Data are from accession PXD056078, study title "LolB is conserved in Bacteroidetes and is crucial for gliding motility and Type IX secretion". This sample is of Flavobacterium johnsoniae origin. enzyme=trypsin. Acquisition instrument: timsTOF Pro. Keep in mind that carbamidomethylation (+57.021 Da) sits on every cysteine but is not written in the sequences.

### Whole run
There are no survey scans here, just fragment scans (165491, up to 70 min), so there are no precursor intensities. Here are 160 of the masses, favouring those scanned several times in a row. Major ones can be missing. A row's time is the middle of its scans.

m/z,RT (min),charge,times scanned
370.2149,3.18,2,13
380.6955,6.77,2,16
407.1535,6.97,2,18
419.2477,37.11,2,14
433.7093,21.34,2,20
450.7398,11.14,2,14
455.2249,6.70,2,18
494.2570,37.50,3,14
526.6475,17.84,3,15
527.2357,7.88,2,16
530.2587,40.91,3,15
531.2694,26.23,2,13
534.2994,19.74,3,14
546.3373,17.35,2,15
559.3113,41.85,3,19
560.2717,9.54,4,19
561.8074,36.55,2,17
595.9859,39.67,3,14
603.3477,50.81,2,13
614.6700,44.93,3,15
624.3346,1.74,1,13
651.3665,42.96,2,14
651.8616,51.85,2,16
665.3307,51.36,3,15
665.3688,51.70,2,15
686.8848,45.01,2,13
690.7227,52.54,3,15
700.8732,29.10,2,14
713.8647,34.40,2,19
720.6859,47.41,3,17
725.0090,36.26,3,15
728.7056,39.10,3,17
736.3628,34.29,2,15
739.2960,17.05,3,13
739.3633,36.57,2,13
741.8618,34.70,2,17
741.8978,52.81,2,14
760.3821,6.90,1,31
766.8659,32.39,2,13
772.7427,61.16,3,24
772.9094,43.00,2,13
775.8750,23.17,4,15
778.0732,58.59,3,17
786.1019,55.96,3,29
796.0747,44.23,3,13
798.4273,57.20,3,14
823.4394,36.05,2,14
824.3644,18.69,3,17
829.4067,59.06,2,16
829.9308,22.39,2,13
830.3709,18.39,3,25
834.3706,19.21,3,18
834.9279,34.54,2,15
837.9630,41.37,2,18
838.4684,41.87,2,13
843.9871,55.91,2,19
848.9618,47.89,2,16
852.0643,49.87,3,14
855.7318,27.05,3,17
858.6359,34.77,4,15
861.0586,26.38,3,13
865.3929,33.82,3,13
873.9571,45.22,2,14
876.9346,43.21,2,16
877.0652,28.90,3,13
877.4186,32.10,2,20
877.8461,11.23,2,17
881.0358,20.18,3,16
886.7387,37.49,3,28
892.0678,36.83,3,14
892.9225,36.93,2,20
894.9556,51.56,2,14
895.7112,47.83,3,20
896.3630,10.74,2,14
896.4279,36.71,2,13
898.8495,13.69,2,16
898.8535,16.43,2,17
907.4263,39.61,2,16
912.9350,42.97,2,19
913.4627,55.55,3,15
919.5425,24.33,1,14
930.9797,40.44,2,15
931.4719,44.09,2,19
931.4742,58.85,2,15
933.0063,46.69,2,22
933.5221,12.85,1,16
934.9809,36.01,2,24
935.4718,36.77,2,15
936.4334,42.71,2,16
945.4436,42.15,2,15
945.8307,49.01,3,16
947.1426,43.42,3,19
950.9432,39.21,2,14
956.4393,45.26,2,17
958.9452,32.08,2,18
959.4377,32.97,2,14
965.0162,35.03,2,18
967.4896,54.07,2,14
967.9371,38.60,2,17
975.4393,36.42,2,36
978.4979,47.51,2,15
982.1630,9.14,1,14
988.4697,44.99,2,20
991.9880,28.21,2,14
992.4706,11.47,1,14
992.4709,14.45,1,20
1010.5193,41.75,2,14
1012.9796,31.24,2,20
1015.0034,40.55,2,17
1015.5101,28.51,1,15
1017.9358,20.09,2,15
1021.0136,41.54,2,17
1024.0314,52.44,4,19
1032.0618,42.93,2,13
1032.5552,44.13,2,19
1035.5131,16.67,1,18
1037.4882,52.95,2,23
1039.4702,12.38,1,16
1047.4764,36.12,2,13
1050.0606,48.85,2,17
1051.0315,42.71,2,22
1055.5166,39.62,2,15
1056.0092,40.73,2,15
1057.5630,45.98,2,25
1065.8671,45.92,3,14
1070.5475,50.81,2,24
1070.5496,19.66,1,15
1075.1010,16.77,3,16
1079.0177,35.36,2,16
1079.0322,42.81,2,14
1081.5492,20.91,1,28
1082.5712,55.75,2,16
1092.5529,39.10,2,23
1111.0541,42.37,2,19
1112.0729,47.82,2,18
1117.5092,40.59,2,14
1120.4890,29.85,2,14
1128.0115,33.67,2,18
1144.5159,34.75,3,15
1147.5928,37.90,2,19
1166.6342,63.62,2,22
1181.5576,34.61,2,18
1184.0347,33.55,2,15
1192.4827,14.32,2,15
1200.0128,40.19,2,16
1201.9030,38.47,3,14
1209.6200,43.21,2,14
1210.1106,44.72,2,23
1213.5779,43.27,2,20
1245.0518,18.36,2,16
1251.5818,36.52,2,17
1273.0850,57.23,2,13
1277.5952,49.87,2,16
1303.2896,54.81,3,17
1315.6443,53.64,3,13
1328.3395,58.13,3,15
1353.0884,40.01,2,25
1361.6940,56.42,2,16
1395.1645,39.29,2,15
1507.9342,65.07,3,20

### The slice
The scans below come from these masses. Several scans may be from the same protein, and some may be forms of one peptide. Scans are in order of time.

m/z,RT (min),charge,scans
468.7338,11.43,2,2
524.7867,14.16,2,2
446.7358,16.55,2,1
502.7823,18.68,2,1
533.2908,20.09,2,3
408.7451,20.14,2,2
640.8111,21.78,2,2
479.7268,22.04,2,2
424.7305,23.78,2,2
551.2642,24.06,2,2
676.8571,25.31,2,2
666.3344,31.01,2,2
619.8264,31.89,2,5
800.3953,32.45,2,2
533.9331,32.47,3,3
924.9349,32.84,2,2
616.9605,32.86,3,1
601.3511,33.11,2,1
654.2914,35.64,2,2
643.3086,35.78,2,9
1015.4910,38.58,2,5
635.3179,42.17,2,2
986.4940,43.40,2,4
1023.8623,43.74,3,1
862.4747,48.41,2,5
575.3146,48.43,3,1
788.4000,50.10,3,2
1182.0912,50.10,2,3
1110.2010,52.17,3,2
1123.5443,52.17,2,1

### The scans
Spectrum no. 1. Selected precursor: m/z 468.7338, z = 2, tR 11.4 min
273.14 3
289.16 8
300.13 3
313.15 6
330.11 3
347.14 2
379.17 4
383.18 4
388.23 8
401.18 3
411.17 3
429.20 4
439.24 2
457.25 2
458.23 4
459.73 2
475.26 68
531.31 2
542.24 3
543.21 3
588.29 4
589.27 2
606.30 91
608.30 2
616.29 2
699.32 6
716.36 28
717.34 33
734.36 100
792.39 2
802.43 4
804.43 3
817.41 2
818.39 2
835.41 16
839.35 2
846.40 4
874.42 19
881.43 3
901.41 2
Sequence: TTQMSVNR, very strong
Peak labels: 289.16 -> y2 | 388.23 -> y3 | 475.26 -> y4 | 606.30 -> y5 | 734.36 -> y6 | 835.41 -> y7 | 457.25 -> y4-H2O | 588.29 -> y5-H2O | 589.27 -> y5-NH3 | 716.36 -> y6-H2O | 717.34 -> y6-NH3 | 818.39 -> y7-NH3 | 313.15 -> b3-H2O | 459.73 -> parent-H2O(2+) | 347.14 -> int QMS

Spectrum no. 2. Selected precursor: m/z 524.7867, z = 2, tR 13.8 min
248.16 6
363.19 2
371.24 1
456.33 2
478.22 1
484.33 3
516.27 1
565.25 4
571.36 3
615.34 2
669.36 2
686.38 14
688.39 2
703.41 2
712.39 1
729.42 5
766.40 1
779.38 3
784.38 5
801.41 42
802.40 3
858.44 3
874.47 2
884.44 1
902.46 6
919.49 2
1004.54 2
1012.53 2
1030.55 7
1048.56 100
Sequence: RITISDDTK, very strong
Peak labels: 248.16 -> y2 | 363.19 -> y3 | 478.22 -> y4 | 565.25 -> y5 | 779.38 -> y7 | 371.24 -> b3 | 484.33 -> b4 | 571.36 -> b5 | 686.38 -> b6 | 801.41 -> b7 | 902.46 -> b8 | 669.36 -> b6-NH3 | 784.38 -> b7-NH3 | 884.44 -> b8-H2O | 456.33 -> a4 | 874.47 -> a8 | 516.27 -> parent-NH3(2+) | 1048.56 -> parent

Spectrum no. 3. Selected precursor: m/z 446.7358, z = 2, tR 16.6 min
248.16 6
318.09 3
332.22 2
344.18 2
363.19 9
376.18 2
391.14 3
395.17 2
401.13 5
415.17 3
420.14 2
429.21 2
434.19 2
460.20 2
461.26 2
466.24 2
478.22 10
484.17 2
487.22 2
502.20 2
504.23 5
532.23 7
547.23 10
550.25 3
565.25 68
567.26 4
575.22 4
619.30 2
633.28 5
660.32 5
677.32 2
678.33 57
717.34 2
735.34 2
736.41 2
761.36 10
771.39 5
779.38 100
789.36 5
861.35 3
Compared with scan 2, the neutral mass is about 156.10 Da lighter. The peaks in common include that scan's y2, y3, y4, y5 and y7.
Sequence: ITISDDTK, very strong
Peak labels: 248.16 -> y2 | 363.19 -> y3 | 478.22 -> y4 | 565.25 -> y5 | 678.33 -> y6 | 779.38 -> y7 | 460.20 -> y4-H2O | 547.23 -> y5-H2O | 660.32 -> y6-H2O | 761.36 -> y7-H2O | 318.09 -> int SDD

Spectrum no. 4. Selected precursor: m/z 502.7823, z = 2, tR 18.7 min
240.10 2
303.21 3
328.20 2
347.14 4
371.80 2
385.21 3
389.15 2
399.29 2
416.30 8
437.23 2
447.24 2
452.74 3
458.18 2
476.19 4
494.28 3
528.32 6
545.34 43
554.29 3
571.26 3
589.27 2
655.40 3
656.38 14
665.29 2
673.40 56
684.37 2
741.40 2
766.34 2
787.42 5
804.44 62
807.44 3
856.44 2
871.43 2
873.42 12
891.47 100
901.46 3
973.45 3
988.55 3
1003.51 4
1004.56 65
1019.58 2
Sequence: LSMQEIKR, very strong
Peak labels: 303.21 -> y2 | 416.30 -> y3 | 545.34 -> y4 | 673.40 -> y5 | 804.44 -> y6 | 891.47 -> y7 | 589.27 -> b5 | 655.40 -> y5-H2O | 656.38 -> y5-NH3 | 328.20 -> y5-H2O(2+) | 787.42 -> y6-NH3 | 437.23 -> y7-H2O(2+) | 571.26 -> b5-H2O | 1004.56 -> parent | 347.14 -> int SMQ | 389.15 -> int MQE

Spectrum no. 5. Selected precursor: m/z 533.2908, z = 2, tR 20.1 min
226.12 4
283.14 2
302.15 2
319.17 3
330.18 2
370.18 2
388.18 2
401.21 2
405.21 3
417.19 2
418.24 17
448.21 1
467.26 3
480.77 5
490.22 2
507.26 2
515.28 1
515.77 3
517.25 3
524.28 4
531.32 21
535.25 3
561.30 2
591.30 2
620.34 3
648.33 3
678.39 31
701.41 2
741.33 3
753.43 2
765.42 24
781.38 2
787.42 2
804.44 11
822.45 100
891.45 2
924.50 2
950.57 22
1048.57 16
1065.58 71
Sequence: DKGSFIVSGR, very strong
Peak labels: 319.17 -> y3 | 418.24 -> y4 | 531.32 -> y5 | 678.39 -> y6 | 765.42 -> y7 | 822.45 -> y8 | 388.18 -> b4 | 535.25 -> b5 | 648.33 -> b6 | 891.45 -> b9 | 302.15 -> y3-NH3 | 401.21 -> y4-NH3 | 804.44 -> y8-H2O | 467.26 -> y9-NH3(2+) | 226.12 -> b2-H2O | 283.14 -> b3-H2O | 370.18 -> b4-H2O | 517.25 -> b5-H2O | 507.26 -> a5 | 620.34 -> a6 | 524.28 -> parent-H2O(2+) | 405.21 -> int GSFI

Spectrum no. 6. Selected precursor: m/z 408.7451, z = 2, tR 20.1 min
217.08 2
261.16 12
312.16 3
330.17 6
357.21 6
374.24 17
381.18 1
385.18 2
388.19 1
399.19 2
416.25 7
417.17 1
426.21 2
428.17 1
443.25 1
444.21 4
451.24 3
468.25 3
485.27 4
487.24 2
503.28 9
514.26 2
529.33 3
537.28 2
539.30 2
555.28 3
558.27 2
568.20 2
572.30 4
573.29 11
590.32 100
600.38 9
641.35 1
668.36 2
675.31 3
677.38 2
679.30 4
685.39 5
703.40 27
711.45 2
Sequence: LISELNK, strong
Peak labels: 261.16 -> y2 | 374.24 -> y3 | 503.28 -> y4 | 590.32 -> y5 | 703.40 -> y6 | 443.25 -> b4 | 357.21 -> y3-NH3 | 485.27 -> y4-H2O | 572.30 -> y5-H2O | 573.29 -> y5-NH3 | 685.39 -> y6-H2O | 217.08 -> int SE | 312.16 -> int ISE-H2O | 330.17 -> int ISE | 444.21 -> int SELN

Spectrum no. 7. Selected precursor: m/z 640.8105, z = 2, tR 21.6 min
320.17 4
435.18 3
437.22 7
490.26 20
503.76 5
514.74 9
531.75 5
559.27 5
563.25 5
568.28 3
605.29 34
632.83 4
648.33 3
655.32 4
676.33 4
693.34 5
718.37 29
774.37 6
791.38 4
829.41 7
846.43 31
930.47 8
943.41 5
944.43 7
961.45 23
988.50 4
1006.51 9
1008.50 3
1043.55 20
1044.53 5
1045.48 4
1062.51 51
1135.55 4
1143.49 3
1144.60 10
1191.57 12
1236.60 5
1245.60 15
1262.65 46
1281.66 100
Sequence: AFTDQIDTNQK, very strong
Peak labels: 490.26 -> y4 | 605.29 -> y5 | 718.37 -> y6 | 846.43 -> y7 | 961.45 -> y8 | 1062.51 -> y9 | 531.75 -> y9(2+) | 320.17 -> b3 | 435.18 -> b4 | 563.25 -> b5 | 676.33 -> b6 | 829.41 -> y7-NH3 | 944.43 -> y8-NH3 | 1045.48 -> y9-NH3 | 1191.57 -> y10-H2O

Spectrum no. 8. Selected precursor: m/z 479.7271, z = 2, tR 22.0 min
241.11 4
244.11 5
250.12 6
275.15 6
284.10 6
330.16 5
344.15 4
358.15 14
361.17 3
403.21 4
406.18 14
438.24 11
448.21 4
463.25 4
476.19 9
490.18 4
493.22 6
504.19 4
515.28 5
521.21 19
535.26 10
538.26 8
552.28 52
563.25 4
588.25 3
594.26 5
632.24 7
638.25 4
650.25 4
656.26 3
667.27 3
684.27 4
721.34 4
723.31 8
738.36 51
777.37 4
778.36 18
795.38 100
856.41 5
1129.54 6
Sequence: YGWNYQK, very strong
Peak labels: 438.24 -> y3 | 552.28 -> y4 | 738.36 -> y5 | 795.38 -> y6 | 521.21 -> b4 | 684.27 -> b5 | 535.26 -> y4-NH3 | 721.34 -> y5-NH3 | 361.17 -> y5-NH3(2+) | 778.36 -> y6-NH3 | 504.19 -> b4-NH3 | 493.22 -> a4 | 244.11 -> int GW | 358.15 -> int GWN

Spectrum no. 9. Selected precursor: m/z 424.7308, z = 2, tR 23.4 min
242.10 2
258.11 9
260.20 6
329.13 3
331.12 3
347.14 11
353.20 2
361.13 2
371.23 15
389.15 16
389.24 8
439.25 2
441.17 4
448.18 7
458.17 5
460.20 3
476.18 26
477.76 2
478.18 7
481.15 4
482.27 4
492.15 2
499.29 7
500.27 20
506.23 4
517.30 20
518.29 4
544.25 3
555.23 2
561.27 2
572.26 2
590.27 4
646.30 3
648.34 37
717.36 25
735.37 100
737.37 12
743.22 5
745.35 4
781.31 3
Compared with scan 4, this peptide measures about 156.10 Da lighter. Shifted by that mass: scan 4's y3 to 260.20 (y2 here), y4 to 389.24 (y3 here), y5 to 517.30 (y4 here), y6 to 648.34 (y5 here), y7 to 735.37 (y6 here).
Sequence: LSMQEIK, very strong
Peak labels: 260.20 -> y2 | 389.24 -> y3 | 517.30 -> y4 | 648.34 -> y5 | 735.37 -> y6 | 371.23 -> y3-H2O | 499.29 -> y4-H2O | 500.27 -> y4-NH3 | 717.36 -> y6-H2O | 258.11 -> int QE | 329.13 -> int SMQ-H2O | 347.14 -> int SMQ | 389.15 -> int MQE | 476.18 -> int SMQE

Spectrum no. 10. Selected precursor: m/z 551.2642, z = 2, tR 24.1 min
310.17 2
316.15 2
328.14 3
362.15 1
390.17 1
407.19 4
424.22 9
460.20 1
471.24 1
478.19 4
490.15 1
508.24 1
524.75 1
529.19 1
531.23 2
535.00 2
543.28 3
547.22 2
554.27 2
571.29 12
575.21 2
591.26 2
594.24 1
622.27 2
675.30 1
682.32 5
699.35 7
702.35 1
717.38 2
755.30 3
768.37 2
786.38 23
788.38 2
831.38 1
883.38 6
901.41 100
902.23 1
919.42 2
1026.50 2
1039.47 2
Sequence: SIDSQFNYK, very strong
Peak labels: 310.17 -> y2 | 424.22 -> y3 | 571.29 -> y4 | 699.35 -> y5 | 786.38 -> y6 | 901.41 -> y7 | 316.15 -> b3 | 531.23 -> b5 | 407.19 -> y3-NH3 | 554.27 -> y4-NH3 | 682.32 -> y5-NH3 | 768.37 -> y6-H2O | 883.38 -> y7-H2O | 478.19 -> int DSQF

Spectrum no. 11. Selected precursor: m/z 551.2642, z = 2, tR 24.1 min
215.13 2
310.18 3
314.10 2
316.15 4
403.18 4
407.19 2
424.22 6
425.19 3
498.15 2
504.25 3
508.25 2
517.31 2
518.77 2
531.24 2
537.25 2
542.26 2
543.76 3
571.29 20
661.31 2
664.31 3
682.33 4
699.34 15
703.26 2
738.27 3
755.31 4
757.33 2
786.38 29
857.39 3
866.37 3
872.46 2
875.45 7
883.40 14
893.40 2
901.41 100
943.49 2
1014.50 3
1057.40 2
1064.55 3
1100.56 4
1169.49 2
Same precursor as scan 10 and at about the same time. Shared peaks include that scan's b3, b5, y2, y3, y4, y5, y6 and y7.
Sequence: SIDSQFNYK, very strong
Peak labels: 310.18 -> y2 | 424.22 -> y3 | 571.29 -> y4 | 699.34 -> y5 | 786.38 -> y6 | 901.41 -> y7 | 1014.50 -> y8 | 316.15 -> b3 | 403.18 -> b4 | 531.24 -> b5 | 407.19 -> y3-NH3 | 682.33 -> y5-NH3 | 883.40 -> y7-H2O | 542.26 -> parent-H2O(2+)

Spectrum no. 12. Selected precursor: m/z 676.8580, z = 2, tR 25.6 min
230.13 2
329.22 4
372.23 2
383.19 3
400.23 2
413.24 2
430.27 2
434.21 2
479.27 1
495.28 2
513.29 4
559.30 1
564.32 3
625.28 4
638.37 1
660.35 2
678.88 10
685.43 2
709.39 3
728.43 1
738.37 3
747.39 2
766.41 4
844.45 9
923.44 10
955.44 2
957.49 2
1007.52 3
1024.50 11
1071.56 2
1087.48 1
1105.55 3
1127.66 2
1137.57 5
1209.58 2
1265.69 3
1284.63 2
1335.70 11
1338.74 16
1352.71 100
Sequence: SKLTGQIFDDTK, very strong
Peak labels: 625.28 -> y5 | 738.37 -> y6 | 923.44 -> y8 | 1024.50 -> y9 | 1137.57 -> y10 | 1265.69 -> y11 | 329.22 -> b3 | 430.27 -> b4 | 728.43 -> b7 | 1105.55 -> b10 | 413.24 -> b4-NH3 | 1352.71 -> parent

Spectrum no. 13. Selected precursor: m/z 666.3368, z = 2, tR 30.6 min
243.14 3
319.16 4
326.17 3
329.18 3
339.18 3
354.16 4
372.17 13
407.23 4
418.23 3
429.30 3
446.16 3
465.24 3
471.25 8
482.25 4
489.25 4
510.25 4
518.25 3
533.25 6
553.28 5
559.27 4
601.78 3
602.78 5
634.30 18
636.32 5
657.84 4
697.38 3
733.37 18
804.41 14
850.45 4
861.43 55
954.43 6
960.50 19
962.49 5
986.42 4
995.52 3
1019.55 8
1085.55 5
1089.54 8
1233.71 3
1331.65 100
Sequence: ELEVGAVTDVN(deam)GK, strong
Peak labels: 319.16 -> y3 | 418.23 -> y4 | 533.25 -> y5 | 634.30 -> y6 | 733.37 -> y7 | 804.41 -> y8 | 861.43 -> y9 | 960.50 -> y10 | 1089.54 -> y11 | 243.14 -> b2 | 372.17 -> b3 | 471.25 -> b4 | 354.16 -> b3-H2O | 510.25 -> b5-H2O | 995.52 -> b10-H2O | 657.84 -> parent-NH3(2+) | 329.18 -> int GAVT

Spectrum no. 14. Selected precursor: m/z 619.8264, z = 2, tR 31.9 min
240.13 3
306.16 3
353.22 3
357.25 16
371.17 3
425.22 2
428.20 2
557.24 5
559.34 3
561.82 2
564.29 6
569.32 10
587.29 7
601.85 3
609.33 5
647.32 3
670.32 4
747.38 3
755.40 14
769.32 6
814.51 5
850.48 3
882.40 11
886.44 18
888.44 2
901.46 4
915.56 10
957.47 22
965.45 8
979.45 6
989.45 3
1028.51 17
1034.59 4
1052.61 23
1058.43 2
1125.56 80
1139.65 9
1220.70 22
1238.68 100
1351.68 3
Sequence: IPAAMGEPDPLK, very strong
Peak labels: 357.25 -> y3 | 569.32 -> y5 | 755.40 -> y7 | 886.44 -> y8 | 957.47 -> y9 | 1028.51 -> y10 | 1125.56 -> y11 | 353.22 -> b4 | 670.32 -> b7 | 882.40 -> b9 | 979.45 -> b10 | 240.13 -> int PAA | 371.17 -> int PAAM | 428.20 -> int PAAMG | 557.24 -> int PAAMGE

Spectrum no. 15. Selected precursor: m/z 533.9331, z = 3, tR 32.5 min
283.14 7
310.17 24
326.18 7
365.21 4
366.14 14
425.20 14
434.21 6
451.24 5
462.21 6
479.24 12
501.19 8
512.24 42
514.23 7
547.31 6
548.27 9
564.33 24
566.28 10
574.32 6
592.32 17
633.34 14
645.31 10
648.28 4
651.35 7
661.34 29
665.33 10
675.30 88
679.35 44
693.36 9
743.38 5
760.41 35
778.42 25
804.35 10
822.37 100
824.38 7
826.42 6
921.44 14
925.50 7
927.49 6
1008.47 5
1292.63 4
Sequence: LNHNLSVFYSDYK, very strong
Peak labels: 310.17 -> y2 | 425.20 -> y3 | 512.24 -> y4 | 675.30 -> y5 | 822.37 -> y6 | 921.44 -> y7 | 1008.47 -> y8 | 479.24 -> b4 | 592.32 -> b5 | 679.35 -> b6 | 778.42 -> b7 | 925.50 -> b8 | 804.35 -> y6-H2O | 462.21 -> b4-NH3 | 574.32 -> b5-H2O | 661.34 -> b6-H2O | 760.41 -> b7-H2O | 451.24 -> a4 | 564.33 -> a5

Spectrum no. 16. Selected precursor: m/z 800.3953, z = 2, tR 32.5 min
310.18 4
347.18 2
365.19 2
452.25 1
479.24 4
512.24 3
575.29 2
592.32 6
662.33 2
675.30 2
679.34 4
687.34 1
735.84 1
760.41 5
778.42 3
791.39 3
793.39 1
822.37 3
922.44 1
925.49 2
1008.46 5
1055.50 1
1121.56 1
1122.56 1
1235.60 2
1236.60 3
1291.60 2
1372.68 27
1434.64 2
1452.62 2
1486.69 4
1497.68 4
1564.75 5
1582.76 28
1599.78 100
Same neutral mass as scan 15, in a different charge state and at about the same time. Recurring here: that scan's b6, b7, b8, y2, y4, y5, y6 and y8.
Sequence: LNHNLSVFYSDYK, very strong
Peak labels: 310.18 -> y2 | 512.24 -> y4 | 675.30 -> y5 | 822.37 -> y6 | 1008.46 -> y8 | 1121.56 -> y9 | 1235.60 -> y10 | 1372.68 -> y11 | 1486.69 -> y12 | 365.19 -> b3 | 479.24 -> b4 | 592.32 -> b5 | 679.34 -> b6 | 778.42 -> b7 | 925.49 -> b8 | 347.18 -> b3-H2O | 575.29 -> b5-NH3 | 662.33 -> b6-NH3 | 760.41 -> b7-H2O | 791.39 -> parent-H2O(2+) | 1599.78 -> parent | 1122.56 -> y9 iso1 | 1236.60 -> y10 iso1

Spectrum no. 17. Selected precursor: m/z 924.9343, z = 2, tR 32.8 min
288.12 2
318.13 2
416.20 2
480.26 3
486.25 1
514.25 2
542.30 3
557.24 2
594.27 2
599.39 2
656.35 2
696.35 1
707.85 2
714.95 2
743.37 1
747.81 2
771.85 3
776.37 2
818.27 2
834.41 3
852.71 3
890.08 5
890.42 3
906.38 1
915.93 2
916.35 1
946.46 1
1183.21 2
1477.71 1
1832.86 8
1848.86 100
Sequence: LADNKNSAMFYDFNAK, weak
Peak labels: 542.30 -> b5 | 656.35 -> b6 | 743.37 -> b7 | 915.93 -> parent-H2O(2+) | 1848.86 -> parent

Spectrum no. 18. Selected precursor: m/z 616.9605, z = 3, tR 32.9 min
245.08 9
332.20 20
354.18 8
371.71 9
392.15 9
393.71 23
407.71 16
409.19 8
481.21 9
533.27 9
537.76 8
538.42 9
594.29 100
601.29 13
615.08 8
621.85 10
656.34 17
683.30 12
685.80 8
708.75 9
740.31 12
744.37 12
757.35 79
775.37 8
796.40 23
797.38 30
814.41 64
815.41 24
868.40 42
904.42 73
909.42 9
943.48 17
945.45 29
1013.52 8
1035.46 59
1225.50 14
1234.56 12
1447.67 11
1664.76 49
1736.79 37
Sequence: LADNKNSAMFYDFNAK, very strong
Peak labels: 332.20 -> y3 | 594.29 -> y5 | 757.35 -> y6 | 904.42 -> y7 | 1035.46 -> y8 | 775.37 -> y13(2+) | 1664.76 -> y14 | 868.40 -> y15(2+) | 656.34 -> b6 | 814.41 -> b8 | 407.71 -> b8(2+) | 945.45 -> b9 | 685.80 -> b12(2+) | 796.40 -> b8-H2O | 797.38 -> b8-NH3 | 537.76 -> b10-H2O(2+)

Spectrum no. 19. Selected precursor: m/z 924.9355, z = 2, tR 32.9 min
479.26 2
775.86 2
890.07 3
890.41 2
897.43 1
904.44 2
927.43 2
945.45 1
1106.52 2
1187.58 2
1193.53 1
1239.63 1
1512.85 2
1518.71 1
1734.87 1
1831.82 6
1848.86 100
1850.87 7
Sequence: LADNKNSAMFYDFNAK, strong
Peak labels: 479.26 -> y4 | 904.44 -> y7 | 1106.52 -> y9 | 1193.53 -> y10 | 945.45 -> b9 | 927.43 -> b9-H2O | 1848.86 -> parent

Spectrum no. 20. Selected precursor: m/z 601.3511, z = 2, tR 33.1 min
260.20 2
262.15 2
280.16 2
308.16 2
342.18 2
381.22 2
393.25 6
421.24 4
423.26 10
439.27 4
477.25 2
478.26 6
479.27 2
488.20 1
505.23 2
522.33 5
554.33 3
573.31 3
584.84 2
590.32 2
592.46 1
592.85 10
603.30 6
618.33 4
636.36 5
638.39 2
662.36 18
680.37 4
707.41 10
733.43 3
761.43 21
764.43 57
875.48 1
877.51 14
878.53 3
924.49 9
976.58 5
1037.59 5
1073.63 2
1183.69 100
Sequence: QPVIGANVYIK, very strong
Peak labels: 260.20 -> y2 | 423.26 -> y3 | 522.33 -> y4 | 636.36 -> y5 | 707.41 -> y6 | 764.43 -> y7 | 877.51 -> y8 | 439.27 -> y8(2+) | 976.58 -> y9 | 1073.63 -> y10 | 680.37 -> b7 | 308.16 -> b3-NH3 | 421.24 -> b4-NH3 | 478.26 -> b5-NH3 | 662.36 -> b7-H2O | 761.43 -> b8-H2O | 924.49 -> b9-H2O | 1037.59 -> b10-H2O | 592.85 -> parent-NH3(2+) | 342.18 -> int GANV

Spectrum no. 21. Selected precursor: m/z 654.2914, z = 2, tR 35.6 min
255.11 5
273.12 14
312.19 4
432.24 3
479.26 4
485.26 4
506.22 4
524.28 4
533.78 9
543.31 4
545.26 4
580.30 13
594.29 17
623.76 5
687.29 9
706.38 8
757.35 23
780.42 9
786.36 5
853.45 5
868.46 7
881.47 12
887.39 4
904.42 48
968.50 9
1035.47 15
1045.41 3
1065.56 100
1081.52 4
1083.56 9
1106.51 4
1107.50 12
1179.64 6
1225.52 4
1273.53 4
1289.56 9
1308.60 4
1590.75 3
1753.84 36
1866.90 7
Compared with scan 19, this peptide measures about 541.29 Da lighter. Recurring here: that scan's y4, y7 and y9.
Sequence: NSAMFYDFNAK, very strong
Peak labels: 479.26 -> y4 | 594.29 -> y5 | 757.35 -> y6 | 904.42 -> y7 | 1035.47 -> y8 | 1106.51 -> y9 | 273.12 -> b3 | 887.39 -> y7-NH3 | 255.11 -> b3-H2O

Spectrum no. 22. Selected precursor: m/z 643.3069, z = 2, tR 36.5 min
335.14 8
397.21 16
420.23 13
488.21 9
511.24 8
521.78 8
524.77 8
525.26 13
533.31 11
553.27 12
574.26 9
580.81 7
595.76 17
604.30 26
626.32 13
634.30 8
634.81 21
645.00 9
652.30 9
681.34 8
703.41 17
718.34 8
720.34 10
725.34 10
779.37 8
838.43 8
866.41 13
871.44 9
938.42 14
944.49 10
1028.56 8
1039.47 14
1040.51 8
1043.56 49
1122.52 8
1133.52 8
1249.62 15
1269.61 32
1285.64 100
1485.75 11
Sequence: YGNTM(ox)GILSWK, strong
Peak labels: 420.23 -> y3 | 533.31 -> y4 | 703.41 -> y6 | 335.14 -> b3 | 866.41 -> b8 | 524.77 -> y9-NH3(2+) | 553.27 -> y10-NH3(2+) | 1122.52 -> b10-NH3 | 634.30 -> parent-H2O(2+) | 634.81 -> parent-NH3(2+) | 1285.64 -> parent

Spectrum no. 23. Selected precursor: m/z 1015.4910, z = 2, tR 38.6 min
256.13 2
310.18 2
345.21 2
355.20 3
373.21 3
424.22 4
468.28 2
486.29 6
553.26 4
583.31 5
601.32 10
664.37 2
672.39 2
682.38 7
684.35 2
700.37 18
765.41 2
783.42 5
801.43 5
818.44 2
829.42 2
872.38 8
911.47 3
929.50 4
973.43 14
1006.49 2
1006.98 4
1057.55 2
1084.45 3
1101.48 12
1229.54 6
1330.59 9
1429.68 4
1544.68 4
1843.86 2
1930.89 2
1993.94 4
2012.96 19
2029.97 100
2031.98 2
Sequence: VSSVLDVTQQTGDFENYK, very strong
Peak labels: 310.18 -> y2 | 424.22 -> y3 | 553.26 -> y4 | 872.38 -> y7 | 973.43 -> y8 | 1101.48 -> y9 | 1229.54 -> y10 | 1330.59 -> y11 | 1544.68 -> y13 | 1843.86 -> y16 | 1930.89 -> y17 | 373.21 -> b4 | 486.29 -> b5 | 601.32 -> b6 | 801.43 -> b8 | 929.50 -> b9 | 1057.55 -> b10 | 1084.45 -> y9-NH3 | 256.13 -> b3-H2O | 355.20 -> b4-H2O | 468.28 -> b5-H2O | 583.31 -> b6-H2O | 682.38 -> b7-H2O | 783.42 -> b8-H2O | 911.47 -> b9-H2O | 345.21 -> a4 | 1006.49 -> parent-H2O(2+) | 1006.98 -> parent-NH3(2+) | 2029.97 -> parent

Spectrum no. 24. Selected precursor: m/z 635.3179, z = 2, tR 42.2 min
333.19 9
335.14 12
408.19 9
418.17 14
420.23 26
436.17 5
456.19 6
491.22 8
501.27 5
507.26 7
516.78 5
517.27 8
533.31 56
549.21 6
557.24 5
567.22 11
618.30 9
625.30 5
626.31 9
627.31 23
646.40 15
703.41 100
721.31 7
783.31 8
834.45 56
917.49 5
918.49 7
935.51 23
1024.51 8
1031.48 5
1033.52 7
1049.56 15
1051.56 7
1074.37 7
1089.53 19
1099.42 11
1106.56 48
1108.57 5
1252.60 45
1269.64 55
Relative to scan 22, this peptide measures about 15.98 Da lighter. Recurring here: that scan's b3, y3, y4 and y6.
Sequence: YGNTMGILSWK, very strong
Peak labels: 333.19 -> y2 | 420.23 -> y3 | 533.31 -> y4 | 646.40 -> y5 | 703.41 -> y6 | 834.45 -> y7 | 935.51 -> y8 | 1049.56 -> y9 | 1106.56 -> y10 | 335.14 -> b3 | 436.17 -> b4 | 567.22 -> b5 | 917.49 -> y8-H2O | 918.49 -> y8-NH3 | 1089.53 -> y10-NH3 | 418.17 -> b4-H2O | 549.21 -> b5-H2O | 408.19 -> a4 | 626.31 -> parent-H2O(2+) | 1269.64 -> parent

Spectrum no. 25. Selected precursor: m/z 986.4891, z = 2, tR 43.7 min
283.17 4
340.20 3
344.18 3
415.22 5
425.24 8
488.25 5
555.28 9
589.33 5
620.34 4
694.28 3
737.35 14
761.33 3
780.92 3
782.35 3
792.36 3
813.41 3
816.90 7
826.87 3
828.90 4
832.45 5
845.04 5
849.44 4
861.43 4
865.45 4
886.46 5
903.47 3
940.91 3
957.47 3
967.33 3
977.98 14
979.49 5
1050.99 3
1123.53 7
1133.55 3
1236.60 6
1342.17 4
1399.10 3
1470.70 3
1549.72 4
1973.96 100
Sequence: ALETSAYLDFENQITEK, strong
Peak labels: 861.43 -> y7 | 1123.53 -> y9 | 1236.60 -> y10 | 1470.70 -> y12 | 415.22 -> b4 | 555.28 -> b6-H2O

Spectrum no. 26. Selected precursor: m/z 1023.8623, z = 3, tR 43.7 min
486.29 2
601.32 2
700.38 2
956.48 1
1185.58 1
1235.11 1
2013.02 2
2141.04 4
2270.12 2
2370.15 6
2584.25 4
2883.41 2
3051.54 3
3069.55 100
Compared with scan 23, the neutral mass is about 1039.60 Da heavier. The peaks in common include that scan's b5 and b6. Moved by the same mass: scan 23's y9 to 2141.04 (y20 here), y11 to 2370.15 (y22 here), y13 to 2584.25 (y24 here), y16 to 2883.41 (y27 here).
Sequence: VSSVLDVTQQTGDFENYKVNGGIGVISSR, strong
Peak labels: 956.48 -> y18(2+) | 2141.04 -> y20 | 2370.15 -> y22 | 1185.58 -> y22(2+) | 1235.11 -> y23(2+) | 2584.25 -> y24 | 2883.41 -> y27 | 486.29 -> b5 | 601.32 -> b6 | 700.38 -> b7

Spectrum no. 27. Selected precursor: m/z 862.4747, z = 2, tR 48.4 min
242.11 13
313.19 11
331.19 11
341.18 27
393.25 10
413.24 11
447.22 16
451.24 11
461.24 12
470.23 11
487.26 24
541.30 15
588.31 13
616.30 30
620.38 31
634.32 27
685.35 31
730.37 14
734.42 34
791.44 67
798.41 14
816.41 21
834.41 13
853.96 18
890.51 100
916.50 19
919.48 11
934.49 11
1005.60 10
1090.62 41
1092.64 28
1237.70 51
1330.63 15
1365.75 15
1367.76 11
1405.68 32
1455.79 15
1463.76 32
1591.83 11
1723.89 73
Sequence: TASVQFSIVGNNIFVK, very strong
Peak labels: 393.25 -> y3 | 620.38 -> y5 | 734.42 -> y6 | 791.44 -> y7 | 890.51 -> y8 | 1090.62 -> y10 | 1237.70 -> y11 | 1365.75 -> y12 | 487.26 -> b5 | 634.32 -> b6 | 242.11 -> b3-H2O | 341.18 -> b4-H2O | 470.23 -> b5-NH3 | 616.30 -> b6-H2O | 816.41 -> b8-H2O | 853.96 -> parent-NH3(2+)

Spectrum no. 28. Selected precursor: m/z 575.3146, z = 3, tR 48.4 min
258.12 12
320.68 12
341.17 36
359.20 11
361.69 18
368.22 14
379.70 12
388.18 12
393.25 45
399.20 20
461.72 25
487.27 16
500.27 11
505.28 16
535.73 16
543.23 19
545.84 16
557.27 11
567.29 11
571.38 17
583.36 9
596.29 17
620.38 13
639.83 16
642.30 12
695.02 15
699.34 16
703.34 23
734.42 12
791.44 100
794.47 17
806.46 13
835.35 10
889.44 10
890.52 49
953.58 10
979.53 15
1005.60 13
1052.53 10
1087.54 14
The same neutral mass as scan 27, in a different charge state and at about the same time. Shared peaks include scan 27's y3, y5, y6, y7 and y8.
Sequence: TASVQFSIVGNNIFVK, strong
Peak labels: 393.25 -> y3 | 620.38 -> y5 | 734.42 -> y6 | 791.44 -> y7 | 890.52 -> y8 | 359.20 -> b4 | 703.34 -> b7-H2O | 1087.54 -> b11-NH3 | 399.20 -> int GNNI

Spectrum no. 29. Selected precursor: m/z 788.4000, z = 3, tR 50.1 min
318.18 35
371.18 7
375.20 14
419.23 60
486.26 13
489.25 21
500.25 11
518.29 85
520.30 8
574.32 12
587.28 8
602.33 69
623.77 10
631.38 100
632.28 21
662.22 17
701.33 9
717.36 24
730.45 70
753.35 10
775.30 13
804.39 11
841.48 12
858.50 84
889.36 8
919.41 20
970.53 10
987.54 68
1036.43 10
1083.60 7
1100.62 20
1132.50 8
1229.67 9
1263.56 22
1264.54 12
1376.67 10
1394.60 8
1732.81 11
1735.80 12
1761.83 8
Sequence: INFNIDSDSQELEQVIVTGNK, very strong
Peak labels: 318.18 -> y3 | 419.23 -> y4 | 518.29 -> y5 | 631.38 -> y6 | 730.45 -> y7 | 858.50 -> y8 | 987.54 -> y9 | 1100.62 -> y10 | 1229.67 -> y11 | 1761.83 -> y16 | 375.20 -> b3 | 489.25 -> b4 | 602.33 -> b5 | 717.36 -> b6 | 804.39 -> b7 | 919.41 -> b8 | 1263.56 -> b11 | 1732.81 -> b15 | 841.48 -> y8-NH3 | 970.53 -> y9-NH3 | 1083.60 -> y10-NH3

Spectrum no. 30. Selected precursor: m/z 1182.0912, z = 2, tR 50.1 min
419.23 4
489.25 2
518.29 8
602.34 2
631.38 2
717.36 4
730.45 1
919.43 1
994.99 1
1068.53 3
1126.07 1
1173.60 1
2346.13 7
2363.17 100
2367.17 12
The same neutral mass as scan 29, in a different charge state and at about the same time. The peaks in common include scan 29's b4, b5, b6, y4, y5, y6 and y7.
Sequence: INFNIDSDSQELEQVIVTGNK, very strong
Peak labels: 419.23 -> y4 | 518.29 -> y5 | 631.38 -> y6 | 730.45 -> y7 | 994.99 -> y18(2+) | 1068.53 -> y19(2+) | 489.25 -> b4 | 602.34 -> b5 | 717.36 -> b6 | 919.43 -> b8 | 1173.60 -> parent-NH3(2+) | 2363.17 -> parent

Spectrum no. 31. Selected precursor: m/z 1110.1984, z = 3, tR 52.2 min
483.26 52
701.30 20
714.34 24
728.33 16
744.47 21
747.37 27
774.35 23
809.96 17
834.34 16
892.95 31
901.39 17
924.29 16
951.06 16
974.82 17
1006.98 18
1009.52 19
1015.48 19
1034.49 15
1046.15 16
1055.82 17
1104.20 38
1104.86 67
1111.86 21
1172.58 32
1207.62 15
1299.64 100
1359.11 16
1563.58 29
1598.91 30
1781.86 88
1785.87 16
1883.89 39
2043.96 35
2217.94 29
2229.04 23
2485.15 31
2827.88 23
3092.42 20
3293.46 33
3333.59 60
Sequence: INYGIDGLYYNFNPGTVQPTSIDSQFNYK, weak
Peak labels: 901.39 -> y7 | 1299.64 -> y11 | 714.34 -> y12(2+) | 1781.86 -> y16 | 1034.49 -> y27(3+) | 1009.52 -> b9 | 1172.58 -> b10 | 1883.89 -> b17-H2O | 1104.20 -> parent-H2O(3+) | 483.26 -> int PGTVQ

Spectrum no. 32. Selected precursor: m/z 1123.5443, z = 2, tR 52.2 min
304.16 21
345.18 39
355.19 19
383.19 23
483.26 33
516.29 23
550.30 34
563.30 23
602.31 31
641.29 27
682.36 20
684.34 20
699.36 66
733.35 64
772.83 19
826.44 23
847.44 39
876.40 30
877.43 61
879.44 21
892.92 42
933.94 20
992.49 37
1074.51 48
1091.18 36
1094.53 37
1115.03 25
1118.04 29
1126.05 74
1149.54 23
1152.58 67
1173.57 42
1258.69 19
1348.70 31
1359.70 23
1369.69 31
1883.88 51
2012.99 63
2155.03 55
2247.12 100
Sequence: INYGIDGLYYNFNPGTVQPT, strong
Peak labels: 602.31 -> y6 | 699.36 -> y7 | 1074.51 -> y10 | 733.35 -> b7 | 1883.88 -> b17-H2O | 1115.03 -> parent-NH3(2+) | 483.26 -> int PGTVQ

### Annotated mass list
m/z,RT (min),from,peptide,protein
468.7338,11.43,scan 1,TTQMSVNR,"TonB-dependent receptor, plug (A5FNN2)"
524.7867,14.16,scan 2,RITISDDTK,"TonB-dependent receptor, plug (A5FNN2)"
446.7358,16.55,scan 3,ITISDDTK,"TonB-dependent receptor, plug (A5FNN2)"
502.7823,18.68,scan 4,LSMQEIKR,"TonB-dependent receptor, plug (A5FNN2)"
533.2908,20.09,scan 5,DKGSFIVSGR,"TonB-dependent receptor, plug (A5FNN2)"
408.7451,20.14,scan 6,LISELNK,"TonB-dependent receptor, plug (A5FNN2)"
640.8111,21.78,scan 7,AFTDQIDTNQK,"TonB-dependent receptor, plug (A5FNN2)"
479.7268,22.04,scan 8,YGWNYQK,"TonB-dependent receptor, plug (A5FNN2)"
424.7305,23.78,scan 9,LSMQEIK,"TonB-dependent receptor, plug (A5FNN2)"
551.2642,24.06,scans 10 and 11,SIDSQFNYK,"TonB-dependent receptor, plug (A5FNN2)"
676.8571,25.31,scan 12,SKLTGQIFDDTK,"TonB-dependent receptor, plug (A5FNN2)"
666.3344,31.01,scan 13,ELEVGAVTDVN(deam)GK,"TonB-dependent receptor, plug (A5FNN2)"
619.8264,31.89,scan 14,IPAAMGEPDPLK,"TonB-dependent receptor, plug (A5FNN2)"
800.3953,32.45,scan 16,LNHNLSVFYSDYK,"TonB-dependent receptor, plug (A5FNN2)"
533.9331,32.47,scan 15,LNHNLSVFYSDYK,"TonB-dependent receptor, plug (A5FNN2)"
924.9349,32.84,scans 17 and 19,LADNKNSAMFYDFNAK,"TonB-dependent receptor, plug (A5FNN2)"
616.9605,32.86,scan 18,LADNKNSAMFYDFNAK,"TonB-dependent receptor, plug (A5FNN2)"
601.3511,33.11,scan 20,QPVIGANVYIK,"TonB-dependent receptor, plug (A5FNN2)"
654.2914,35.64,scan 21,NSAMFYDFNAK,"TonB-dependent receptor, plug (A5FNN2)"
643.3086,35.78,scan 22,YGNTM(ox)GILSWK,"TonB-dependent receptor, plug (A5FNN2)"
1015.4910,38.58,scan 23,VSSVLDVTQQTGDFENYK,"TonB-dependent receptor, plug (A5FNN2)"
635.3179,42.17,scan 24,YGNTMGILSWK,"TonB-dependent receptor, plug (A5FNN2)"
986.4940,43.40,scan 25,ALETSAYLDFENQITEK,"TonB-dependent receptor, plug (A5FNN2)"
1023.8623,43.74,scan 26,VSSVLDVTQQTGDFENYKVNGGIGVISSR,"TonB-dependent receptor, plug (A5FNN2)"
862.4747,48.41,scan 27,TASVQFSIVGNNIFVK,"TonB-dependent receptor, plug (A5FNN2)"
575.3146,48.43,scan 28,TASVQFSIVGNNIFVK,"TonB-dependent receptor, plug (A5FNN2)"
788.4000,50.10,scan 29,INFNIDSDSQELEQVIVTGNK,"TonB-dependent receptor, plug (A5FNN2)"
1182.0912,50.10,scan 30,INFNIDSDSQELEQVIVTGNK,"TonB-dependent receptor, plug (A5FNN2)"
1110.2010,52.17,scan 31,INYGIDGLYYNFNPGTVQPTSIDSQFNYK (uncertain),"TonB-dependent receptor, plug (A5FNN2), if the peptide is right"
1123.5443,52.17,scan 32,INYGIDGLYYNFNPGTVQPT,"TonB-dependent receptor, plug (A5FNN2)"

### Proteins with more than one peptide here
- Scans 1, 2, 3, 4, 5, 6, 7, 8, 9, 10, 11, 12, 13, 14, 15, 16, 18, 19, 20, 21, 22, 23, 24, 25, 26, 27, 28, 29, 30 and 32: 24 peptides of TonB-dependent receptor, plug (Fjoh_0150, A5FNN2). These scans cover residues 47-57, 73-95, 108-143, 168-197, 203-230, 303-331, 341-350, 360-375, 407-417, 424-436, 459-465, 471-499 and 506-522 of its 872 residues. Scans 17 and 31 may belong here too.